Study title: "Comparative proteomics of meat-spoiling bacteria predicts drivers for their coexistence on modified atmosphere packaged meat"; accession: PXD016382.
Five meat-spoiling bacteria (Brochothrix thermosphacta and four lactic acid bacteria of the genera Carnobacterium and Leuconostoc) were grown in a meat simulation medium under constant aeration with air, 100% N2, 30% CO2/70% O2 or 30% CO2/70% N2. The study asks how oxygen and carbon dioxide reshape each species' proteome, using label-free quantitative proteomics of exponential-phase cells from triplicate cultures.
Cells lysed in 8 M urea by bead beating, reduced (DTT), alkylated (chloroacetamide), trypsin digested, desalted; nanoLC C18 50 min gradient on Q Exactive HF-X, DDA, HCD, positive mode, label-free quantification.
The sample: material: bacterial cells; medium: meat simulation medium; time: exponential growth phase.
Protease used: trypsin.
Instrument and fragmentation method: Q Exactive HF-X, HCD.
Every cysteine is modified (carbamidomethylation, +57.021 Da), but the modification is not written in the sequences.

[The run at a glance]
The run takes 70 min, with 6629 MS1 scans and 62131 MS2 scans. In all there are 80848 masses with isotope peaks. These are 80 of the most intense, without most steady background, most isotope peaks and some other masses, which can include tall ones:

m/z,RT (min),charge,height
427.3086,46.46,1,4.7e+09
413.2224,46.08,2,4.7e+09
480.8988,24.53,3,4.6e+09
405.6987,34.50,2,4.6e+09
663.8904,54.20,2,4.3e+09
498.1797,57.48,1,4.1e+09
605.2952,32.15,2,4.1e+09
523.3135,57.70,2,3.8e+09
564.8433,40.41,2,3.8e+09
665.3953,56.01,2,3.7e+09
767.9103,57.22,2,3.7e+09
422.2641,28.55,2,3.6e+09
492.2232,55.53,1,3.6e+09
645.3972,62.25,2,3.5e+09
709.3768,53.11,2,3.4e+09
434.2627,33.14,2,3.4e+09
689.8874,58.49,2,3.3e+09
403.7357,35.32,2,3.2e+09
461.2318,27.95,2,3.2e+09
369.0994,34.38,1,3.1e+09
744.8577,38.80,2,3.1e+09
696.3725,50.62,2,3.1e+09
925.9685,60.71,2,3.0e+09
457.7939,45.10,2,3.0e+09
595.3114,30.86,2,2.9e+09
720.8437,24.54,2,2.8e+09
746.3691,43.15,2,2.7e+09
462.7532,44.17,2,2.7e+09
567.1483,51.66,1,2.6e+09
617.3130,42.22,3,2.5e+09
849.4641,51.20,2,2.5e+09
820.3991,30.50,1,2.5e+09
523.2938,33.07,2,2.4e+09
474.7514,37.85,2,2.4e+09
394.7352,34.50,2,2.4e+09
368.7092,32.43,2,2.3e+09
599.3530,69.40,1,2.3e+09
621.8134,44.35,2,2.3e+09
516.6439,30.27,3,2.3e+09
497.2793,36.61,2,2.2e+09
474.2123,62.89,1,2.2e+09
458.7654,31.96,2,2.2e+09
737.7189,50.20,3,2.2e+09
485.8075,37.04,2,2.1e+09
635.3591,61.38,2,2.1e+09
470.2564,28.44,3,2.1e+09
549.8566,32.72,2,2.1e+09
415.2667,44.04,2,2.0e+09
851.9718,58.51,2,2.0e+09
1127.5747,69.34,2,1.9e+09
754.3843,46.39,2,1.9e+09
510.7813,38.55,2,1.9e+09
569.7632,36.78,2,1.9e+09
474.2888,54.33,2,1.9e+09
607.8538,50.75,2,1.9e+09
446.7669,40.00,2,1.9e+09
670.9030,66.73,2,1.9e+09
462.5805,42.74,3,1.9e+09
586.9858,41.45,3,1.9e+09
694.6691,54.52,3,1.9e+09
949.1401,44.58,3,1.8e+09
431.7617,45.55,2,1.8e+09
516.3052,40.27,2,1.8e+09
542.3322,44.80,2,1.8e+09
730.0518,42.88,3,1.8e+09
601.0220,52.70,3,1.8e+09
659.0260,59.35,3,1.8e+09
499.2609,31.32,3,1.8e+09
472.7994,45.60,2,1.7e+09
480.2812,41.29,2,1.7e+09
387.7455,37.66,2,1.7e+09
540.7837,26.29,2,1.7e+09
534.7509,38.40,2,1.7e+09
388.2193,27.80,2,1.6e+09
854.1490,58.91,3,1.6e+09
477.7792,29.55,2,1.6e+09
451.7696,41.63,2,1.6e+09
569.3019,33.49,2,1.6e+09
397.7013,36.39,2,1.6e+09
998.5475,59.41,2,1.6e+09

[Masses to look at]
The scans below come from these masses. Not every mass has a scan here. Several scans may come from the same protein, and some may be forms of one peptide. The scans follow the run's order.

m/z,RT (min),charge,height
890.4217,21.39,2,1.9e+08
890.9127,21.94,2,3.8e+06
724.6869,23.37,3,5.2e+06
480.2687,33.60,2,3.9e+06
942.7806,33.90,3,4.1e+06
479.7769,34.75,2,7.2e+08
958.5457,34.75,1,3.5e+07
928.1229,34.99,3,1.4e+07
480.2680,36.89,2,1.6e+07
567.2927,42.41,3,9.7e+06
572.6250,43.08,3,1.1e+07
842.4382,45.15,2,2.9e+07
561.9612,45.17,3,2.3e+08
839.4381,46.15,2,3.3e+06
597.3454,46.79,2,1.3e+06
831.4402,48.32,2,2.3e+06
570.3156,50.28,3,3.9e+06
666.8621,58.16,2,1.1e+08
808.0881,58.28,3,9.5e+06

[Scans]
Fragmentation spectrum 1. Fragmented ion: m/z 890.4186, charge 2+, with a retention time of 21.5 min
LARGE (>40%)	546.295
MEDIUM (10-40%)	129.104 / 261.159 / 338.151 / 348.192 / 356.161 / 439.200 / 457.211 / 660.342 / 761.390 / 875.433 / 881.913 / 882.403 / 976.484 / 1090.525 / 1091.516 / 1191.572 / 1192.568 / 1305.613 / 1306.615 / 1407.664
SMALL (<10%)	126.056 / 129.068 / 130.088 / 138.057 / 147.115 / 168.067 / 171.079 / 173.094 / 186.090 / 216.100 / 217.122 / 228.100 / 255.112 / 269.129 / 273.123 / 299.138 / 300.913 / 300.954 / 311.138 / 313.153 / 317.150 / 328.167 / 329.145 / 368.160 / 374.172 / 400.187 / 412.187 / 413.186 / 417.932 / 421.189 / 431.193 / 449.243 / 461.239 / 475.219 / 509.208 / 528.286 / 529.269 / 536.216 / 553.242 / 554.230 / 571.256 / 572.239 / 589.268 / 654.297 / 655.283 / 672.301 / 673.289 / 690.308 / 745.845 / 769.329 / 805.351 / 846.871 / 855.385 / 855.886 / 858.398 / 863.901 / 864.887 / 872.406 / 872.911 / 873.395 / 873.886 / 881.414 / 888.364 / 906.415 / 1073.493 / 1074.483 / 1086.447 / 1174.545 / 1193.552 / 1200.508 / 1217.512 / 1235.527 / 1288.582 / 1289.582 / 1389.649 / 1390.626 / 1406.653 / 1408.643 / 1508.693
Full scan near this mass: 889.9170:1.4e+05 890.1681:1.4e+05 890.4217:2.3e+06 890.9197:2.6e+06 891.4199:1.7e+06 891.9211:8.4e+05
Peptide: AGGSTTNTNTNTNPTSNK
Confidence in the match: 0.99
Protein: Peptidoglycan hydrolase (RAK27_15350, A0AAW9KA68)
Peak identities:
y1	147.12
y2	261.16
y3	348.19
y4	449.24
y5	546.30
y6	660.34
y7	761.39
y8	875.43
y9	976.48
y10	1090.53
y11	1191.57
y12	1305.61
y13	1406.65
b2	129.07
b3	186.09
b4	273.12
b5	374.17
b6	475.22
b7	589.27
b8	690.31
y1-H2O	129.10
y1-NH3	130.09
y5-H2O	528.29
y5-NH3	529.27
y8-NH3	858.40
y10-NH3	1073.49
y11-NH3	1174.55
y12-NH3	1288.58
y13-NH3	1389.65
y14-NH3(2+)	745.85
b4-H2O	255.11
b5-H2O	356.16
b6-H2O	457.21
b7-H2O	571.26
b7-NH3	572.24
b8-H2O	672.30
b8-NH3	673.29
b13-NH3	1217.51
p-H2O(2+)	881.41
p-NH3(2+)	881.91
TN internal	216.10
TTN-H2O internal	299.14
TNP internal	313.15
TTN internal	317.15
NPTS internal	400.19
TNTN internal	431.19
y11 M+1	1192.57
y12-NH3 M+1	1289.58
y13 M+1	1407.66

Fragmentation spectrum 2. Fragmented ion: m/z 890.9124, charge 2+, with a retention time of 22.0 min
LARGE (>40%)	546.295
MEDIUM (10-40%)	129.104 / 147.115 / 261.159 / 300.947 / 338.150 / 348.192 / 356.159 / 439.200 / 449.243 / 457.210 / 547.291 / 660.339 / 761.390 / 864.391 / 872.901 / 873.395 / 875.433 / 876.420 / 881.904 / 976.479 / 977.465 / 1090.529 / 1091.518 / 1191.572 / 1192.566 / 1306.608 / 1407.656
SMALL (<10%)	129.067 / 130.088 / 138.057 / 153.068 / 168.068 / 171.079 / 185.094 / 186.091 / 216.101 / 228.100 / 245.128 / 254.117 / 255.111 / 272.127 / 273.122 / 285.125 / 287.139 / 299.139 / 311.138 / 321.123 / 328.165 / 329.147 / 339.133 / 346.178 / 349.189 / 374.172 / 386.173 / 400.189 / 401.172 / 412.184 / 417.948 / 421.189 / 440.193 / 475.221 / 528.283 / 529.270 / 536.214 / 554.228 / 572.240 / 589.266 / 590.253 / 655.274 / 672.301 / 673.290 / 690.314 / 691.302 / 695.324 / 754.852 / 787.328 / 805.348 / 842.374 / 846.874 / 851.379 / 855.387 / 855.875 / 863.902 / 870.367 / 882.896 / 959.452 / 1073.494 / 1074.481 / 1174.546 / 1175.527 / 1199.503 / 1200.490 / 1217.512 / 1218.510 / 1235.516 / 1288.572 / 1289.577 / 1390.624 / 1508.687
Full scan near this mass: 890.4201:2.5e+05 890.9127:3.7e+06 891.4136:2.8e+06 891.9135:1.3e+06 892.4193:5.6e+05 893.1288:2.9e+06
Compared with scan 1, this peptide measures about 0.99 Da heavier. Shared peaks include that scan's y2, y3, y4, y5, y6, y7, y8 and y9. Shifted by that mass: that scan's y10 to 1091.52, y11 to 1192.57, y12 to 1306.61, y13 to 1407.66.
Peptide: AGGSTTNTN(+0.98)TNTNPTSNK
Confidence in the match: 0.70
Runners-up: AGGSTTNTNTN(+0.98)TNPTSNK (confidence 0.25)
The fragments leave the site open.
Protein: Peptidoglycan hydrolase (RAK27_15350, A0AAW9KA68)
Peak identities for the leading candidate:
y1	147.12
y2	261.16
y3	348.19
y4	449.24
y5	546.30
y6	660.34
y7	761.39
y8	875.43
y9	976.48
y10	1091.52
y11	1192.57
y12	1306.61
y13	1407.66
y14	1508.69
y14(2+)	754.85
y17(2+)	855.39
b2	129.07
b3	186.09
b4	273.12
b5	374.17
b6	475.22
b7	589.27
b8	690.31
b9	805.35
b13	1235.52
y1-H2O	129.10
y1-NH3	130.09
y5-H2O	528.28
y5-NH3	529.27
y9-NH3	959.45
y10-H2O	1073.49
y10-NH3	1074.48
y11-H2O	1174.55
y11-NH3	1175.53
y12-H2O	1288.57
y12-NH3	1289.58
y13-NH3	1390.62
y13-H2O(2+)	695.32
y17-NH3(2+)	846.87
b4-H2O	255.11
b5-H2O	356.16
b6-H2O	457.21
b7-NH3	572.24
b8-H2O	672.30
b8-NH3	673.29
b9-H2O	787.33
b13-H2O	1217.51
b13-NH3	1218.51
a4	245.13
a5	346.18
p-H2O(2+)	881.90
TN internal	216.10
NPTS internal	400.19

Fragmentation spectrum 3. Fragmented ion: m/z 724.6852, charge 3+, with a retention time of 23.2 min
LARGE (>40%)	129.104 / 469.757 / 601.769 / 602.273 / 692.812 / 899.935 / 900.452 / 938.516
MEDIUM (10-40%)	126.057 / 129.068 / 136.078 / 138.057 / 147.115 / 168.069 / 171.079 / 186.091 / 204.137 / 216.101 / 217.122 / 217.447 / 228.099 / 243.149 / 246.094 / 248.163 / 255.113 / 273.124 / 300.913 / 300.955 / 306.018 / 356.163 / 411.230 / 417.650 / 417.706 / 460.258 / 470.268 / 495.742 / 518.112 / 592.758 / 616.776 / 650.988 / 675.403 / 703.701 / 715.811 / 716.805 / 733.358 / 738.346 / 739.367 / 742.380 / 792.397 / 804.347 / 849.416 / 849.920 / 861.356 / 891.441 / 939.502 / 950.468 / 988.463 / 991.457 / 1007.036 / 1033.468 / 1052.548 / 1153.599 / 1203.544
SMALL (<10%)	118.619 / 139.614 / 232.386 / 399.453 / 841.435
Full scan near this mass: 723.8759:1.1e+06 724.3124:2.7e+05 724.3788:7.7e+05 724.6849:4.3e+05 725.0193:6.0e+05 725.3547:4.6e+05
Against scan 1, the neutral mass is about 392.21 Da heavier. Recurring here: scan 1's b2, b3, b4 and y1. Moved by the same mass: scan 1's y5 to 938.52 (y8 here), y6 to 1052.55 (y9 here), y7 to 1153.60 (y10 here).
Peptide: AGGSTTNTNTNTNPTSNKTYK
Confidence in the match: 0.99
Protein: Peptidoglycan hydrolase (RAK27_15350, A0AAW9KA68)
Peak identities:
y1	147.12
y3	411.23
y8	938.52
y8(2+)	469.76
y9	1052.55
y10	1153.60
y14(2+)	792.40
y15(2+)	849.42
y16(2+)	899.94
y17(2+)	950.47
b2	129.07
b3	186.09
b4	273.12
b9	804.35
y1-H2O	129.10
y13-NH3(2+)	733.36
y16-NH3(2+)	891.44
b4-H2O	255.11
b5-H2O	356.16
immonium Y	136.08
y15(2+) M+1	849.92

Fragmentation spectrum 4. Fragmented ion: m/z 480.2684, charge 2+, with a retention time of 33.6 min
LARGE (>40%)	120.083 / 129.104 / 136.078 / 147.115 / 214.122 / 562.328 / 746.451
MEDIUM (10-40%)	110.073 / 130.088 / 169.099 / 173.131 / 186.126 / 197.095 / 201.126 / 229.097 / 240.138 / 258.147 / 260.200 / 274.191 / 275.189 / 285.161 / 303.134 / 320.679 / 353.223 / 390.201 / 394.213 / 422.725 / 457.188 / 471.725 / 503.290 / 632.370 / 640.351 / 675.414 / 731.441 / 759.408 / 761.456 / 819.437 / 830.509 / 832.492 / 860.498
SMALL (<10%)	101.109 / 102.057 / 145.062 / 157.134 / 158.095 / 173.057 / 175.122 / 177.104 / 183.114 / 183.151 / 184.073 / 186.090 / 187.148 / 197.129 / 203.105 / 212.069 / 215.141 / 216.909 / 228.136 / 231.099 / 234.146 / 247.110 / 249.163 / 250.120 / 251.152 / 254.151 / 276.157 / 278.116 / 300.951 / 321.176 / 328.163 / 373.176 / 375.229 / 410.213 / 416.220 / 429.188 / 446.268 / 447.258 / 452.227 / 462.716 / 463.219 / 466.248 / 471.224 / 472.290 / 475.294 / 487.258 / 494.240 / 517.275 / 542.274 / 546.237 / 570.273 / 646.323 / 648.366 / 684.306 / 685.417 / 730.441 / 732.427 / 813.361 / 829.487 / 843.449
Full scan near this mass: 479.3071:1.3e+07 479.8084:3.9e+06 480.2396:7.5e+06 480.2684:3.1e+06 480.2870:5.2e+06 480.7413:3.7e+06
Peptide: NNVSVAN(+0.98)LK
Confidence in the match: 0.90
Protein: Peptidoglycan hydrolase (RAK27_15350, A0AAW9KA68)
Peak identities:
y1	147.12
y2	260.20
y3	375.23
y4	446.27
y6	632.37
y7	731.44
b2	229.10
b3	328.16
y1-H2O	129.10
y1-NH3	130.09
b2-NH3	212.07
immonium K	101.11

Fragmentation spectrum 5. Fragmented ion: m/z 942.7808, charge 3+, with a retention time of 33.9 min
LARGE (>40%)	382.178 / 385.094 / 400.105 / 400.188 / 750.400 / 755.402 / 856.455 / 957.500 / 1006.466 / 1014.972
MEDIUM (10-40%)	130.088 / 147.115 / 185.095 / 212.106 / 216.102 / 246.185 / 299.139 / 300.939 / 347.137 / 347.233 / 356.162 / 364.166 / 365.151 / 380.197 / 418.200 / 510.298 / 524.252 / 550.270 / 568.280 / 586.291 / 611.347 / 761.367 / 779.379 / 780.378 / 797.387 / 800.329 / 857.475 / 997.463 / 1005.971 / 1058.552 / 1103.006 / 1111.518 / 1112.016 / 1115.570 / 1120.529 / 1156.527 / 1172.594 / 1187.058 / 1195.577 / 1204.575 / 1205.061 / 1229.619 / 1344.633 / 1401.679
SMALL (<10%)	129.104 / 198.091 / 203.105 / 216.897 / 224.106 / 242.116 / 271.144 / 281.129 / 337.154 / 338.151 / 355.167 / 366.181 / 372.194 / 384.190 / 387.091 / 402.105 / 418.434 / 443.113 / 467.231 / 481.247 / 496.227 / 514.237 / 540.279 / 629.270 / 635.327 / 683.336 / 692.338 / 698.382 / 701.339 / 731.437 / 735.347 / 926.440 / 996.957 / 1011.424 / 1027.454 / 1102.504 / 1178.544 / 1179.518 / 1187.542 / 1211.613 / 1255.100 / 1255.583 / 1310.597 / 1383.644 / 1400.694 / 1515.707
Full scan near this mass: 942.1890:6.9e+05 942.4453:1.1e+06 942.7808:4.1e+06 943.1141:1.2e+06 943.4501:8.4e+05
Peptide: GGTTTPAPNPGTGSNNGN(+0.98)GGGTTTGSTYTVK as its M+1 isotope
Confidence in the match: 0.85
Runners-up: GGTTTPAPNPGTGSNN(+0.98)GNGGGTTTGSTYTVK as its M+1 isotope (confidence 0.05)
Protein: Peptidoglycan hydrolase (RAK27_15350, A0AAW9KA68)
Peak identities for the leading candidate:
y1	147.12
y2	246.19
y3	347.23
y4	510.30
y5	611.35
y6	698.38
y7	755.40
y8	856.46
y9	957.50
y10	1058.55
y11	1115.57
y12	1172.59
y13	1229.62
y14	1344.63
y15	1401.68
y15(2+)	701.34
y16	1515.71
y22(2+)	1014.97
y24(2+)	1120.53
y26(2+)	1204.58
y27(2+)	1255.10
b3	216.10
b5	418.20
b7	586.29
b8	683.34
b9	797.39
b15	1310.60
y1-H2O	129.10
y1-NH3	130.09
y13-H2O	1211.61
y15-H2O	1383.64
y15-H2O(2+)	692.34
y22-H2O(2+)	1005.97
y22-NH3(2+)	1006.47
y24-H2O(2+)	1111.52
y24-NH3(2+)	1112.02
y26-H2O(2+)	1195.58
b3-H2O	198.09
b4-H2O	299.14
b5-H2O	400.19
b7-H2O	568.28
b9-H2O	779.38
b14-H2O	1178.54
TT-H2O internal	185.10
TT internal	203.11
PN internal	212.11
PNPG internal	366.18
PAPN internal	380.20
PNPGT internal	467.23
PNPGTG internal	524.25
b9-H2O M+1	780.38

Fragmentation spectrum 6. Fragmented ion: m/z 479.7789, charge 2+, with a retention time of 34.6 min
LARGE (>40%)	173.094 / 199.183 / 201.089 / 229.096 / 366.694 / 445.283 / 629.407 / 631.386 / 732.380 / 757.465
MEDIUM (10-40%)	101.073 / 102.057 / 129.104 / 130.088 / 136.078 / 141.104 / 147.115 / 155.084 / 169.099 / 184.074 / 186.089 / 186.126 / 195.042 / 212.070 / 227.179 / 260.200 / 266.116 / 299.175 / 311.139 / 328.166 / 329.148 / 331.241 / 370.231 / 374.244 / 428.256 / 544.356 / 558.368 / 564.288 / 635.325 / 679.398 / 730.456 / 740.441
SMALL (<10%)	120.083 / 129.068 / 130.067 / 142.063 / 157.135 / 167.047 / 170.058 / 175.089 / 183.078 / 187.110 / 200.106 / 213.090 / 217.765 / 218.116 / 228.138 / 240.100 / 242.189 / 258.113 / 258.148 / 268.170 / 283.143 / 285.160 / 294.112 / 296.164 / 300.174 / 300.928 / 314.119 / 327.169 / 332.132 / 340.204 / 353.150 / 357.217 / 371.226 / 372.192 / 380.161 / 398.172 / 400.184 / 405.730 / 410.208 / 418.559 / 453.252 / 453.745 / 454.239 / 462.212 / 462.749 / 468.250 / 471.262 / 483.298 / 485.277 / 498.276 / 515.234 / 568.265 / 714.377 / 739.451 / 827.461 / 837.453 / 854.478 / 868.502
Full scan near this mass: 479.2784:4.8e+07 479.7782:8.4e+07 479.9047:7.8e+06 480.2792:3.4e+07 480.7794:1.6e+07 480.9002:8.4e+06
Relative to scan 4, this peptide measures about 0.98 Da lighter. Recurring here: that scan's b2, b3, y1 and y2. Shifted by that mass: that scan's y3 to 374.24, y4 to 445.28, y6 to 631.39, y7 to 730.46.
Peptide: NNVSVANLK
Confidence in the match: 0.90
Protein: Peptidoglycan hydrolase (RAK27_15350, A0AAW9KA68)
Peak identities:
y1	147.12
y2	260.20
y3	374.24
y4	445.28
y5	544.36
y6	631.39
y7	730.46
b2	229.10
b3	328.17
y1-H2O	129.10
y1-NH3	130.09
y2-H2O	242.19
y3-NH3	357.22
y4-NH3	428.26
b2-NH3	212.07
b3-NH3	311.14
b4-NH3	398.17
a3	300.17
p-NH3(2+)	471.26
SVA internal	258.15
VAN internal	285.16
ANL internal	299.18
SVAN internal	372.19

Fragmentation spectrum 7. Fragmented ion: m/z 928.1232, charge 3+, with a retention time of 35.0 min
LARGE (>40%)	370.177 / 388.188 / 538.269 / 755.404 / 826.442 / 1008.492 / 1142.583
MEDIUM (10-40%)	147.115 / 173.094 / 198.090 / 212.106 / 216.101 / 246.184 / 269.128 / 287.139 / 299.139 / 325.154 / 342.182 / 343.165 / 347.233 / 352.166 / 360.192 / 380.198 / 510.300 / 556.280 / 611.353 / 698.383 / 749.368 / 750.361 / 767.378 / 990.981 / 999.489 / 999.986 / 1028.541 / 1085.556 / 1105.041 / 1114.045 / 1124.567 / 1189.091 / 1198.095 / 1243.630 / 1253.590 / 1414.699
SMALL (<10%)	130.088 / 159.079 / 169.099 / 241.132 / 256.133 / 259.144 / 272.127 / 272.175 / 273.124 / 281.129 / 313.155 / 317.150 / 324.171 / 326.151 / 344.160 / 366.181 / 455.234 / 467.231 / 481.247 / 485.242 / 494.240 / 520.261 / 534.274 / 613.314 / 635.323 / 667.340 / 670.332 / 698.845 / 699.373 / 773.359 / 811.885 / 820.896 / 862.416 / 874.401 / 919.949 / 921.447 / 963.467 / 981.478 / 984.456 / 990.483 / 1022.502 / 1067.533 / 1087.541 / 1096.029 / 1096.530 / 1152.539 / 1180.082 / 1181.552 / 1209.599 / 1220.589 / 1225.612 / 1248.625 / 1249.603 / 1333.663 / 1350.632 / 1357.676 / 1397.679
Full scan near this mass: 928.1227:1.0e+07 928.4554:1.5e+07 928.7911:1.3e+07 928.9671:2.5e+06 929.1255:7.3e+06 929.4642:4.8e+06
Peptide: GGTATPAPNPGTGSTTGNTGGTTAGSTYTVK
Confidence in the match: 0.99
Protein: Peptidoglycan hydrolase (RAK27_15350, A0AAW9KA68)
Peak identities:
y1	147.12
y2	246.18
y3	347.23
y4	510.30
y5	611.35
y6	698.38
y7	755.40
y8	826.44
y10	1028.54
y11	1085.56
y12	1142.58
y13	1243.63
y14	1357.68
y15	1414.70
y22(2+)	1008.49
y24(2+)	1114.05
y26(2+)	1198.10
b3	216.10
b4	287.14
b5	388.19
b6	485.24
b7	556.28
b9	767.38
b11	921.45
b12	1022.50
y1-NH3	130.09
y11-H2O(2+)	534.27
y12-H2O	1124.57
y13-H2O	1225.61
y13-H2O(2+)	613.31
y14-H2O(2+)	670.33
y15-NH3	1397.68
y15-H2O(2+)	698.85
y22-H2O(2+)	999.49
y22-NH3(2+)	999.99
y24-H2O(2+)	1105.04
y26-H2O(2+)	1189.09
b3-H2O	198.09
b4-H2O	269.13
b5-H2O	370.18
b6-H2O	467.23
b7-H2O	538.27
b8-H2O	635.32
b9-H2O	749.37
b15-H2O	1249.60
a4	259.14
a5	360.19
GT internal	159.08
PA internal	169.10
TA internal	173.09
PN internal	212.11
PGT internal	256.13
TGN internal	273.12
PGTG internal	313.16
TGGT internal	317.15
PNPG internal	366.18
PAPN internal	380.20

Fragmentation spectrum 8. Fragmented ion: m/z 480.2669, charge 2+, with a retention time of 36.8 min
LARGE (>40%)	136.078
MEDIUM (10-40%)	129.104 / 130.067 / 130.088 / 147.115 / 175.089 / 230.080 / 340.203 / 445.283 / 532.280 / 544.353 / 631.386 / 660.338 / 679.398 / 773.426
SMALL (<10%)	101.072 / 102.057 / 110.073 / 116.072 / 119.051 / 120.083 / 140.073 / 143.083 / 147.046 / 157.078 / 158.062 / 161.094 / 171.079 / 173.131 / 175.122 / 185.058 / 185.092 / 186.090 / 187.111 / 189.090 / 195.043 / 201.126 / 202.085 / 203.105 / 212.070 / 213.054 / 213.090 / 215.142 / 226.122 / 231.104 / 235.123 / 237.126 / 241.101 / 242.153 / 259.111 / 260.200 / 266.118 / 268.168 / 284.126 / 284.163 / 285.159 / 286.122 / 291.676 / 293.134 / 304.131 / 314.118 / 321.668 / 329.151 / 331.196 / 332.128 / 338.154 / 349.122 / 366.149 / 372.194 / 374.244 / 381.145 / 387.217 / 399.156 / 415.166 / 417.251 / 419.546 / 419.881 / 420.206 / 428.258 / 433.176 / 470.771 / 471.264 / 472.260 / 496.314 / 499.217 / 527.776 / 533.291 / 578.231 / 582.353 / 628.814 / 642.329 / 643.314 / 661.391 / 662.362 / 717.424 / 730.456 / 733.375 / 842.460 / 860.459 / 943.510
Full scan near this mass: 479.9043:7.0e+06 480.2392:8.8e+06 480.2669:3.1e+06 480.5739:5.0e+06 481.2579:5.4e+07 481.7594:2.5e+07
Relative to scan 6, the neutral mass is about 0.98 Da heavier. Recurring here: that scan's y1, y2, y3, y4, y5, y6 and y7. Shifted by that mass: that scan's b3 to 329.15.
Peptide: N(+0.98)NVSVANLK
Confidence in the match: 0.50
Runners-up: NN(+0.98)VSVANLK (confidence 0.50)
The fragments leave the site open.
Protein: Peptidoglycan hydrolase (RAK27_15350, A0AAW9KA68)
Peak identities for the leading candidate:
y1	147.12
y2	260.20
y3	374.24
y4	445.28
y5	544.35
y6	631.39
y7	730.46
b2	230.08
b3	329.15
y1-H2O	129.10
y1-NH3	130.09
y4-NH3	428.26
b2-H2O	212.07
b2-NH3	213.05
b4-NH3	399.16
a2	202.09
p-H2O(2+)	471.26
VAN internal	285.16
SVAN internal	372.19

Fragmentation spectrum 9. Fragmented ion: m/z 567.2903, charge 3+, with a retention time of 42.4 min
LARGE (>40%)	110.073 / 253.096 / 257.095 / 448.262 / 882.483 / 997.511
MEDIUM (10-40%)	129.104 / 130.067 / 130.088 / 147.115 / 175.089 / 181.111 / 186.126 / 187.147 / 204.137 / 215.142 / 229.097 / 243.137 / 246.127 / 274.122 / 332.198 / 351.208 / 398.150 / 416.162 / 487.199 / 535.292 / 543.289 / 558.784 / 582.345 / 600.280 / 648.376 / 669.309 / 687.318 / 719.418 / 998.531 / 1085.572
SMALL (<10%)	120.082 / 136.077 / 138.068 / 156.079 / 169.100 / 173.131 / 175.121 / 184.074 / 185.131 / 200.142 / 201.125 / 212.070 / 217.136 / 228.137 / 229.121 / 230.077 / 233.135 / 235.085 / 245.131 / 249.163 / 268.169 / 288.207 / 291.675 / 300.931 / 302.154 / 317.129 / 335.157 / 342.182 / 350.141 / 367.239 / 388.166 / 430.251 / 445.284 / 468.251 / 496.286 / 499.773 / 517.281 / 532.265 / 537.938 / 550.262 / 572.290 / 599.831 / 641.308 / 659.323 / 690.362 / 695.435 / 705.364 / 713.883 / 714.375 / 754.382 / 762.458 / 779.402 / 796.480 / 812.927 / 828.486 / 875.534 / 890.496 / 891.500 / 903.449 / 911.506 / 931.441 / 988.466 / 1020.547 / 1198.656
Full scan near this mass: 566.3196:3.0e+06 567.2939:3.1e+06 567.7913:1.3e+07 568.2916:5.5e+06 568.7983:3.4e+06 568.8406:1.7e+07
Peptide: AW(+15.99)NNLSSDTIHIGQK
Confidence in the match: 0.70
Runners-up: something unlisted (confidence 0.30)
Protein: Peptidoglycan hydrolase (RAK27_15350, A0AAW9KA68), if the peptide is right
Peak identities:
y1	147.12
y3	332.20
y4	445.28
y5	582.35
y5(2+)	291.68
y6	695.44
y7	796.48
y8	911.51
y9	998.53
y9(2+)	499.77
y10	1085.57
y10(2+)	543.29
y11	1198.66
y11(2+)	599.83
y13(2+)	713.88
b2	274.12
b3	388.17
y1-H2O	129.10
y1-NH3	130.09
y13-NH3(2+)	705.36
a2	246.13
NNL internal	342.18
immonium H	110.07

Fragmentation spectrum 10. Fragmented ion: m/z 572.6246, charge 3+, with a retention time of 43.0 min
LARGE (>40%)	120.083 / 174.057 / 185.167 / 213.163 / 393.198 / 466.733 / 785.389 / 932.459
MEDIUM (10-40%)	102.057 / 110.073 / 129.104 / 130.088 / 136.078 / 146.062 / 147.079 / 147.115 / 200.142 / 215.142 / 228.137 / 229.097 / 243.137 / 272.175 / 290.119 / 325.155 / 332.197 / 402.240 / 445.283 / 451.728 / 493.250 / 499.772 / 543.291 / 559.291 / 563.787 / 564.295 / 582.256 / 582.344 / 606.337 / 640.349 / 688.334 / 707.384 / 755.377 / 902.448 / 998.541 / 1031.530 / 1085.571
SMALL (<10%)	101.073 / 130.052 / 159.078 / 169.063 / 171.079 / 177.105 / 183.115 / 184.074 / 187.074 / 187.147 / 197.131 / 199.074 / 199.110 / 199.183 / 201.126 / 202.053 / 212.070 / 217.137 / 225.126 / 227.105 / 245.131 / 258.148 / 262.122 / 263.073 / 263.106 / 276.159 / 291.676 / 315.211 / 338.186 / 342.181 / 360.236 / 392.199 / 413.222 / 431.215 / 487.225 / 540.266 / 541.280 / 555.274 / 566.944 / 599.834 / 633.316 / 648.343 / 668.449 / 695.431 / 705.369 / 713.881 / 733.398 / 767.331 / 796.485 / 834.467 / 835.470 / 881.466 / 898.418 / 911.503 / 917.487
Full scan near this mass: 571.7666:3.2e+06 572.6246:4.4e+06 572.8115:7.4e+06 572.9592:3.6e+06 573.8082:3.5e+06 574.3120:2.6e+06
Peptide: AW(+31.99)NNLSSDTIHIGQK
Confidence in the match: 0.90
Protein: Peptidoglycan hydrolase (RAK27_15350, A0AAW9KA68)
Peak identities:
y1	147.12
y3	332.20
y4	445.28
y5	582.34
y5(2+)	291.68
y6	695.43
y7	796.49
y8	911.50
y9	998.54
y9(2+)	499.77
y10	1085.57
y10(2+)	543.29
y11(2+)	599.83
y13(2+)	713.88
b2	290.12
y1-H2O	129.10
y1-NH3	130.09
y2-NH3	258.15
y12-NH3(2+)	648.34
y13-NH3(2+)	705.37
a2	262.12
p-NH3(3+)	566.94
immonium Q	101.07
immonium H	110.07

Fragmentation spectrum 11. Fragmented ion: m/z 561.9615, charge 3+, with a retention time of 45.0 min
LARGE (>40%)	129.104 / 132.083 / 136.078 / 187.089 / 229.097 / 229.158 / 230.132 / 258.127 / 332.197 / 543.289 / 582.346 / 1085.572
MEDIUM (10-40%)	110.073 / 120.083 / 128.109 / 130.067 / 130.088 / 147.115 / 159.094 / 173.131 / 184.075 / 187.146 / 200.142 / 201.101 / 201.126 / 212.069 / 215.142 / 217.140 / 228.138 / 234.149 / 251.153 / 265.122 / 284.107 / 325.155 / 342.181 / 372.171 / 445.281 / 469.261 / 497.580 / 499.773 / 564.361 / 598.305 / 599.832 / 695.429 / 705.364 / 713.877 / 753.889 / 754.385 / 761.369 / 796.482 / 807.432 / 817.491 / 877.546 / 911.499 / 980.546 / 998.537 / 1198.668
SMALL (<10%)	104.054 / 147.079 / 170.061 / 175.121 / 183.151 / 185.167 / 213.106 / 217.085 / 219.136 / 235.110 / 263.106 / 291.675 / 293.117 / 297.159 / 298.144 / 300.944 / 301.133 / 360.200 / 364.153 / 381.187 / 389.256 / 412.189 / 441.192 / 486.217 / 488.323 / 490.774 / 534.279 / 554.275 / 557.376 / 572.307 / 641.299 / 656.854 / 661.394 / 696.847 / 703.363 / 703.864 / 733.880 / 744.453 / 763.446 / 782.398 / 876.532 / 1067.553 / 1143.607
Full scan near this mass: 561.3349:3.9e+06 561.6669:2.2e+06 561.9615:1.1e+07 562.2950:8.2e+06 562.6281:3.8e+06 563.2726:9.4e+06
Against scan 10, this peptide measures about 31.99 Da lighter. The peaks in common include scan 10's y7, y8, y9, y9(2+), y10, y10(2+), y11(2+) and y13(2+). Moved by the same mass: scan 10's b2 to 258.13.
Peptide: AWNNLSSDTIHIGQK
Confidence in the match: 0.99
Protein: Peptidoglycan hydrolase (RAK27_15350, A0AAW9KA68)
Peak identities:
y1	147.12
y3	332.20
y4	445.28
y5	582.35
y5(2+)	291.68
y6	695.43
y7	796.48
y8	911.50
y9	998.54
y9(2+)	499.77
y10	1085.57
y10(2+)	543.29
y11	1198.67
y11(2+)	599.83
y12(2+)	656.85
y13(2+)	713.88
b2	258.13
b3	372.17
b4	486.22
y1-H2O	129.10
y1-NH3	130.09
y10-H2O	1067.55
y10-H2O(2+)	534.28
y13-NH3(2+)	705.36
a2	230.13
NNL internal	342.18
immonium H	110.07
immonium W	159.09

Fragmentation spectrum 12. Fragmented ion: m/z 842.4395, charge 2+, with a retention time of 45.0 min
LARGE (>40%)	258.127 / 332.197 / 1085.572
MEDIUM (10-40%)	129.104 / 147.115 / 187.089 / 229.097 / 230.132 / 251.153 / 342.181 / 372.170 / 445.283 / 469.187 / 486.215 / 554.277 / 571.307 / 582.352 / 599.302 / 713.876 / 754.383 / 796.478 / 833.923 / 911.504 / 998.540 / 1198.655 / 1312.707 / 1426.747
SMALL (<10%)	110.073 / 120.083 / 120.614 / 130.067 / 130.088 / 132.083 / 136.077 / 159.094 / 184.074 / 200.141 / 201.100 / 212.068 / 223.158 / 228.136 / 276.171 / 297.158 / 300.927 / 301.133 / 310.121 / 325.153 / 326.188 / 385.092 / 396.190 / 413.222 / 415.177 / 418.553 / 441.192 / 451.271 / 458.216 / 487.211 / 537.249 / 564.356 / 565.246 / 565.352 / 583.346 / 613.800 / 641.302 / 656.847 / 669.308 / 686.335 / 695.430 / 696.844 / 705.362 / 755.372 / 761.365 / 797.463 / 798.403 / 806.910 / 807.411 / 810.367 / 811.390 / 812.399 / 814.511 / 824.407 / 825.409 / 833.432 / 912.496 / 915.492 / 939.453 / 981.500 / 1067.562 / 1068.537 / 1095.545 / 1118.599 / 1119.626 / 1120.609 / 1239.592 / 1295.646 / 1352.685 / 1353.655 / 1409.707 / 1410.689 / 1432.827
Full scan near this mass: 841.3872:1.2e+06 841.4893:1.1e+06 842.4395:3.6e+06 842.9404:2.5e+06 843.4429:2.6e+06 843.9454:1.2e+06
The same neutral mass as scan 11, in a different charge state and at about the same time. The peaks in common include that scan's y4, y6, y7, y8, y9, y10, y11 and y13(2+).
Peptide: AWNNLSSDTIHIGQK
Confidence in the match: 0.99
Protein: Peptidoglycan hydrolase (RAK27_15350, A0AAW9KA68)
Peak identities:
y1	147.12
y3	332.20
y4	445.28
y6	695.43
y7	796.48
y8	911.50
y9	998.54
y10	1085.57
y11	1198.66
y12	1312.71
y13	1426.75
y13(2+)	713.88
y14(2+)	806.91
b2	258.13
b3	372.17
b4	486.22
b5	599.30
b6	686.34
b11	1239.59
b12	1352.69
b13	1409.71
y1-H2O	129.10
y1-NH3	130.09
y10-H2O	1067.56
y10-NH3	1068.54
y13-NH3(2+)	705.36
y14-NH3(2+)	798.40
b4-NH3	469.19
b6-NH3	669.31
b13-NH3(2+)	696.84
a2	230.13
a5	571.31
p-H2O(2+)	833.43
p-NH3(2+)	833.92
NL-CO internal	200.14
NN-CO internal	201.10
IH-CO internal	223.16
NL internal	228.14
NN internal	229.10
IH internal	251.15
WN internal	301.13
NNL internal	342.18
WNN internal	415.18
immonium H	110.07
immonium W	159.09
y14(2+) M+1	807.41

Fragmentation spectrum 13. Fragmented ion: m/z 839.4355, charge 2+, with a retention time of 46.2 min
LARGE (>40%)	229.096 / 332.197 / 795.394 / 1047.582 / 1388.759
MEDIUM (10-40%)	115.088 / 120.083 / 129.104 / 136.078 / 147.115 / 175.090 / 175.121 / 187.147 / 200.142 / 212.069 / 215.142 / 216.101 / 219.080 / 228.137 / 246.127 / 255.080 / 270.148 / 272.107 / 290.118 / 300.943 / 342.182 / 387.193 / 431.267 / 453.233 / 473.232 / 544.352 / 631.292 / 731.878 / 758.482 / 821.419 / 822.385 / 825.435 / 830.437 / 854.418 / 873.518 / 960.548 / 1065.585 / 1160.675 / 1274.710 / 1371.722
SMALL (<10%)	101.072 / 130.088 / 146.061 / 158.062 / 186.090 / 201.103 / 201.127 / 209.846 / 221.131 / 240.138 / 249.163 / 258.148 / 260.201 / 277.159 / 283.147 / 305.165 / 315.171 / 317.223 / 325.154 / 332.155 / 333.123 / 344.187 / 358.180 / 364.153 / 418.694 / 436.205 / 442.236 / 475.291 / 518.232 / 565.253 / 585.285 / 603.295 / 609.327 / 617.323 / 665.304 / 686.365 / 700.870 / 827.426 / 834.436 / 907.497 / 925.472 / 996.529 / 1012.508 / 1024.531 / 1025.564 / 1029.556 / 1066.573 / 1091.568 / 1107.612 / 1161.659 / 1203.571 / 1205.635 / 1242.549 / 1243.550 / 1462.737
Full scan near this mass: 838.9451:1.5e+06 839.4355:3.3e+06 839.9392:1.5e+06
Peptide: AW(+31.99)NNLSSDTILVGQK
Confidence in the match: 0.90
Protein: Peptidoglycan hydrolase (RAK27_15350, A0AAW9KA68)
Peak identities:
y1	147.12
y3	332.20
y4	431.27
y5	544.35
y7	758.48
y8	873.52
y9	960.55
y10	1047.58
y11	1160.68
y12	1274.71
y13	1388.76
b2	290.12
b5	631.29
y1-H2O	129.10
y1-NH3	130.09
y2-NH3	258.15
y3-NH3	315.17
y13-NH3	1371.72
y13-NH3(2+)	686.37
b2-H2O	272.11
a5	603.30
p-H2O(2+)	830.44
NNL internal	342.18
immonium Q	101.07

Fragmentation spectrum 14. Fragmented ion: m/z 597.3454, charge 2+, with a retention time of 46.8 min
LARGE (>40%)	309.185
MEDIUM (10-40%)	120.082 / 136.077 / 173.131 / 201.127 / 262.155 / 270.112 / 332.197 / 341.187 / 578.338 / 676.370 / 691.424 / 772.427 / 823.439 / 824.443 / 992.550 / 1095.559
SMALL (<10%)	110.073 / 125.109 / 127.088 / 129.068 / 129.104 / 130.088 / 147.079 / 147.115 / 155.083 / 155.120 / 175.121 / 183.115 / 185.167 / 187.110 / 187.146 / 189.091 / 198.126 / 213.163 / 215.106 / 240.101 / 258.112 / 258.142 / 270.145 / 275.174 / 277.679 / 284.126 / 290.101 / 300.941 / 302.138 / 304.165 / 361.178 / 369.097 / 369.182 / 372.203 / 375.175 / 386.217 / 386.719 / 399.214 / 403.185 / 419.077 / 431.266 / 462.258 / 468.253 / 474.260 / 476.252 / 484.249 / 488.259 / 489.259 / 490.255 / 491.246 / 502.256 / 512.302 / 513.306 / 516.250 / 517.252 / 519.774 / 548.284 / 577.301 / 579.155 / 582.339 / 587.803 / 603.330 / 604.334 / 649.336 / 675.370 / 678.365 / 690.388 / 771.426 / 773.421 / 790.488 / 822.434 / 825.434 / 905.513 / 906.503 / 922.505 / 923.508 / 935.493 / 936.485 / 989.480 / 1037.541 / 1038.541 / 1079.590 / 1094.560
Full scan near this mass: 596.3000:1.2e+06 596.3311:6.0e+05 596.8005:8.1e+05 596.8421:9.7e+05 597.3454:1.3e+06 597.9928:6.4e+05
Peptide: LSSDVIFVGQK as its M+1 isotope
Confidence in the match: 0.99
Protein: Peptidoglycan hydrolase (RAK27_15350, A0AAW9KA68)
Peak identities:
y1	147.12
y2	275.17
y3	332.20
y4	431.27
y5	578.34
y6	691.42
y7	790.49
y8	905.51
y9	992.55
y10	1079.59
b2	201.13
b4	403.19
b5	502.26
y1-H2O	129.10
y1-NH3	130.09
y2-NH3	258.14
y9-NH3(2+)	488.26
b2-H2O	183.12
b3-H2O	270.15
b5-H2O	484.25
a2	173.13
a5	474.26
SDV-H2O internal	284.13
SSD internal	290.10
SDV internal	302.14
immonium F	120.08

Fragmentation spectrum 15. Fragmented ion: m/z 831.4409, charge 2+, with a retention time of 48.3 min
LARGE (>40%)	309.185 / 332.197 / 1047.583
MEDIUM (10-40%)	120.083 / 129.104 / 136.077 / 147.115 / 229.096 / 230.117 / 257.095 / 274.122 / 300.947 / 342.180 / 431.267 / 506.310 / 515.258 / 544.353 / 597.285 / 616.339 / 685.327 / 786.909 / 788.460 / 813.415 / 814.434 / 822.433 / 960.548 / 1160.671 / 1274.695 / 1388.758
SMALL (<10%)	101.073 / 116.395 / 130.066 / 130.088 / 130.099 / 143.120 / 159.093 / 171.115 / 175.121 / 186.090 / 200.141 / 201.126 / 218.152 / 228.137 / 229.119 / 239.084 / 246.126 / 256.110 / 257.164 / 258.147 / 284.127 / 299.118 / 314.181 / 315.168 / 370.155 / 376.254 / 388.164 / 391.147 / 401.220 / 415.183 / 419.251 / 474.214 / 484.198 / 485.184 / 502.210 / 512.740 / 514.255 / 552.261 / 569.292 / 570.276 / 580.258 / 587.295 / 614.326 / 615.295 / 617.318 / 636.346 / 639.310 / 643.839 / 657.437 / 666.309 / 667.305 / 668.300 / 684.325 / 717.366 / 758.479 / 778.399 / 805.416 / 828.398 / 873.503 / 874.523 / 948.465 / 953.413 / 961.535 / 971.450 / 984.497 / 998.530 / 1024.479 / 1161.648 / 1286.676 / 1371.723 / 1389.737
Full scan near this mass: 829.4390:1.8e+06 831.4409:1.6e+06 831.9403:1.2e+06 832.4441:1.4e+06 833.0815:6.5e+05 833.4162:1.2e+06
Relative to scan 13, this peptide measures about 15.99 Da lighter. Recurring here: that scan's y3, y4, y5, y7, y9, y10, y11 and y13. Moved by the same mass: that scan's b2 to 274.12, b5 to 615.30.
Peptide: AW(+15.99)NNLSSDTILVGQK
Confidence in the match: 0.75
Runners-up: something unlisted (confidence 0.25)
Protein: Peptidoglycan hydrolase (RAK27_15350, A0AAW9KA68), if the peptide is right
Peak identities:
y1	147.12
y3	332.20
y4	431.27
y5	544.35
y6	657.44
y7	758.48
y9	960.55
y10	1047.58
y11	1160.67
y13	1388.76
b2	274.12
b3	388.16
b4	502.21
b5	615.30
y1-H2O	129.10
y1-NH3	130.09
y2-H2O	257.16
y2-NH3	258.15
y3-NH3	315.17
y13-NH3	1371.72
y14-H2O(2+)	786.91
b2-H2O	256.11
b3-H2O	370.16
b4-H2O	484.20
b4-NH3	485.18
b5-H2O	597.29
b6-H2O	684.33
a2	246.13
a4	474.21
p-H2O(2+)	822.43
GQ internal	186.09
NL-CO internal	200.14
LS internal	201.13
NL internal	228.14
NN internal	229.10
NNL internal	342.18
immonium Q	101.07
immonium W	159.09

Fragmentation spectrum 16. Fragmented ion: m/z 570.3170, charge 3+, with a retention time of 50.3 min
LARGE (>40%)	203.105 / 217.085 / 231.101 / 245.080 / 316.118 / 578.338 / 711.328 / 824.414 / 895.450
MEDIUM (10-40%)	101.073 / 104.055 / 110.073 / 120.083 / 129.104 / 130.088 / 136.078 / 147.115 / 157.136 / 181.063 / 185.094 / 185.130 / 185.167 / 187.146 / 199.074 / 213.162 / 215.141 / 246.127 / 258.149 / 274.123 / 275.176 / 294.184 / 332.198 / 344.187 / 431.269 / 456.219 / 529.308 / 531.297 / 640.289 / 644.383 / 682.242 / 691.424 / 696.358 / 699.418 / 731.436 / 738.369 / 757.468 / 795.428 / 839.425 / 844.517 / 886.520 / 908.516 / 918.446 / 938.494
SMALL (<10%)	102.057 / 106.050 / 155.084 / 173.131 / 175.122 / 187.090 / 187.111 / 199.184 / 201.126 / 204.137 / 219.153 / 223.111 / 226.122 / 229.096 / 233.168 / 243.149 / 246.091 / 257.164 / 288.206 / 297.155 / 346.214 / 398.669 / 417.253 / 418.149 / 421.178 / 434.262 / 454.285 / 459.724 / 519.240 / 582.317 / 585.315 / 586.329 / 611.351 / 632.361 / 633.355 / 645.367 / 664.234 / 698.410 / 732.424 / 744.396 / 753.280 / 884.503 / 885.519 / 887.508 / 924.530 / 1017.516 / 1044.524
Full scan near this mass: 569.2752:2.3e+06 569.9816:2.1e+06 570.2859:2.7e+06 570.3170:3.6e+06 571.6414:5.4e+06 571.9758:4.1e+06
Peptide: SWNKLSSDVIFVGQK as its M+1 isotope
Confidence in the match: 0.99
Protein: Peptidoglycan hydrolase (RAK27_15350, A0AAW9KA68)
Peak identities:
y1	147.12
y2	275.18
y3	332.20
y4	431.27
y5	578.34
y6	691.42
y6(2+)	346.21
b2	274.12
b8	918.45
b8(2+)	459.72
b9	1017.52
y1-H2O	129.10
y1-NH3	130.09
y2-H2O	257.16
y2-NH3	258.15
y8-H2O	887.51
y10-H2O(2+)	531.30
a2	246.13
immonium Q	101.07
immonium F	120.08

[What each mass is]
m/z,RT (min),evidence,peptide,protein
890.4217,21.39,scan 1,AGGSTTNTNTNTNPTSNK,Peptidoglycan hydrolase (A0AAW9KA68)
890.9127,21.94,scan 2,AGGSTTNTN(+0.98)TNTNPTSNK (site uncertain),Peptidoglycan hydrolase (A0AAW9KA68)
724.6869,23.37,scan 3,AGGSTTNTNTNTNPTSNKTYK,Peptidoglycan hydrolase (A0AAW9KA68)
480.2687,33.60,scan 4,NNVSVAN(+0.98)LK,Peptidoglycan hydrolase (A0AAW9KA68)
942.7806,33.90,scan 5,GGTTTPAPNPGTGSNNGN(+0.98)GGGTTTGSTYTVK as its M+1 isotope,Peptidoglycan hydrolase (A0AAW9KA68)
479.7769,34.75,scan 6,NNVSVANLK,Peptidoglycan hydrolase (A0AAW9KA68)
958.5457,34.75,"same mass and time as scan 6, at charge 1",NNVSVANLK,Peptidoglycan hydrolase (A0AAW9KA68)
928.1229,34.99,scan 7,GGTATPAPNPGTGSTTGNTGGTTAGSTYTVK,Peptidoglycan hydrolase (A0AAW9KA68)
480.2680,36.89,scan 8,N(+0.98)NVSVANLK (site uncertain),Peptidoglycan hydrolase (A0AAW9KA68)
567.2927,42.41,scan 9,AW(+15.99)NNLSSDTIHIGQK (uncertain),"Peptidoglycan hydrolase (A0AAW9KA68), if the peptide is right"
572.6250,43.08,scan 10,AW(+31.99)NNLSSDTIHIGQK,Peptidoglycan hydrolase (A0AAW9KA68)
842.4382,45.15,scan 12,AWNNLSSDTIHIGQK,Peptidoglycan hydrolase (A0AAW9KA68)
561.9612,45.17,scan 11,AWNNLSSDTIHIGQK,Peptidoglycan hydrolase (A0AAW9KA68)
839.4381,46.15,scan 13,AW(+31.99)NNLSSDTILVGQK,Peptidoglycan hydrolase (A0AAW9KA68)
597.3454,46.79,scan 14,LSSDVIFVGQK as its M+1 isotope,Peptidoglycan hydrolase (A0AAW9KA68)
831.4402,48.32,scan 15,AW(+15.99)NNLSSDTILVGQK (uncertain),"Peptidoglycan hydrolase (A0AAW9KA68), if the peptide is right"
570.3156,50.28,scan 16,SWNKLSSDVIFVGQK as its M+1 isotope,Peptidoglycan hydrolase (A0AAW9KA68)
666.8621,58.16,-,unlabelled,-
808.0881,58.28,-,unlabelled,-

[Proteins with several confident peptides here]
- Scans 1, 2, 3, 4, 5, 6, 7, 8, 10, 11, 12, 13, 14 and 16: 9 peptides of Peptidoglycan hydrolase (RAK27_15350, A0AAW9KA68). These scans cover residues 588-602, 607-637, 649-672, 677-707, 728-742 and 747-767 of its 809 residues. Scans 9 and 15 may belong here too.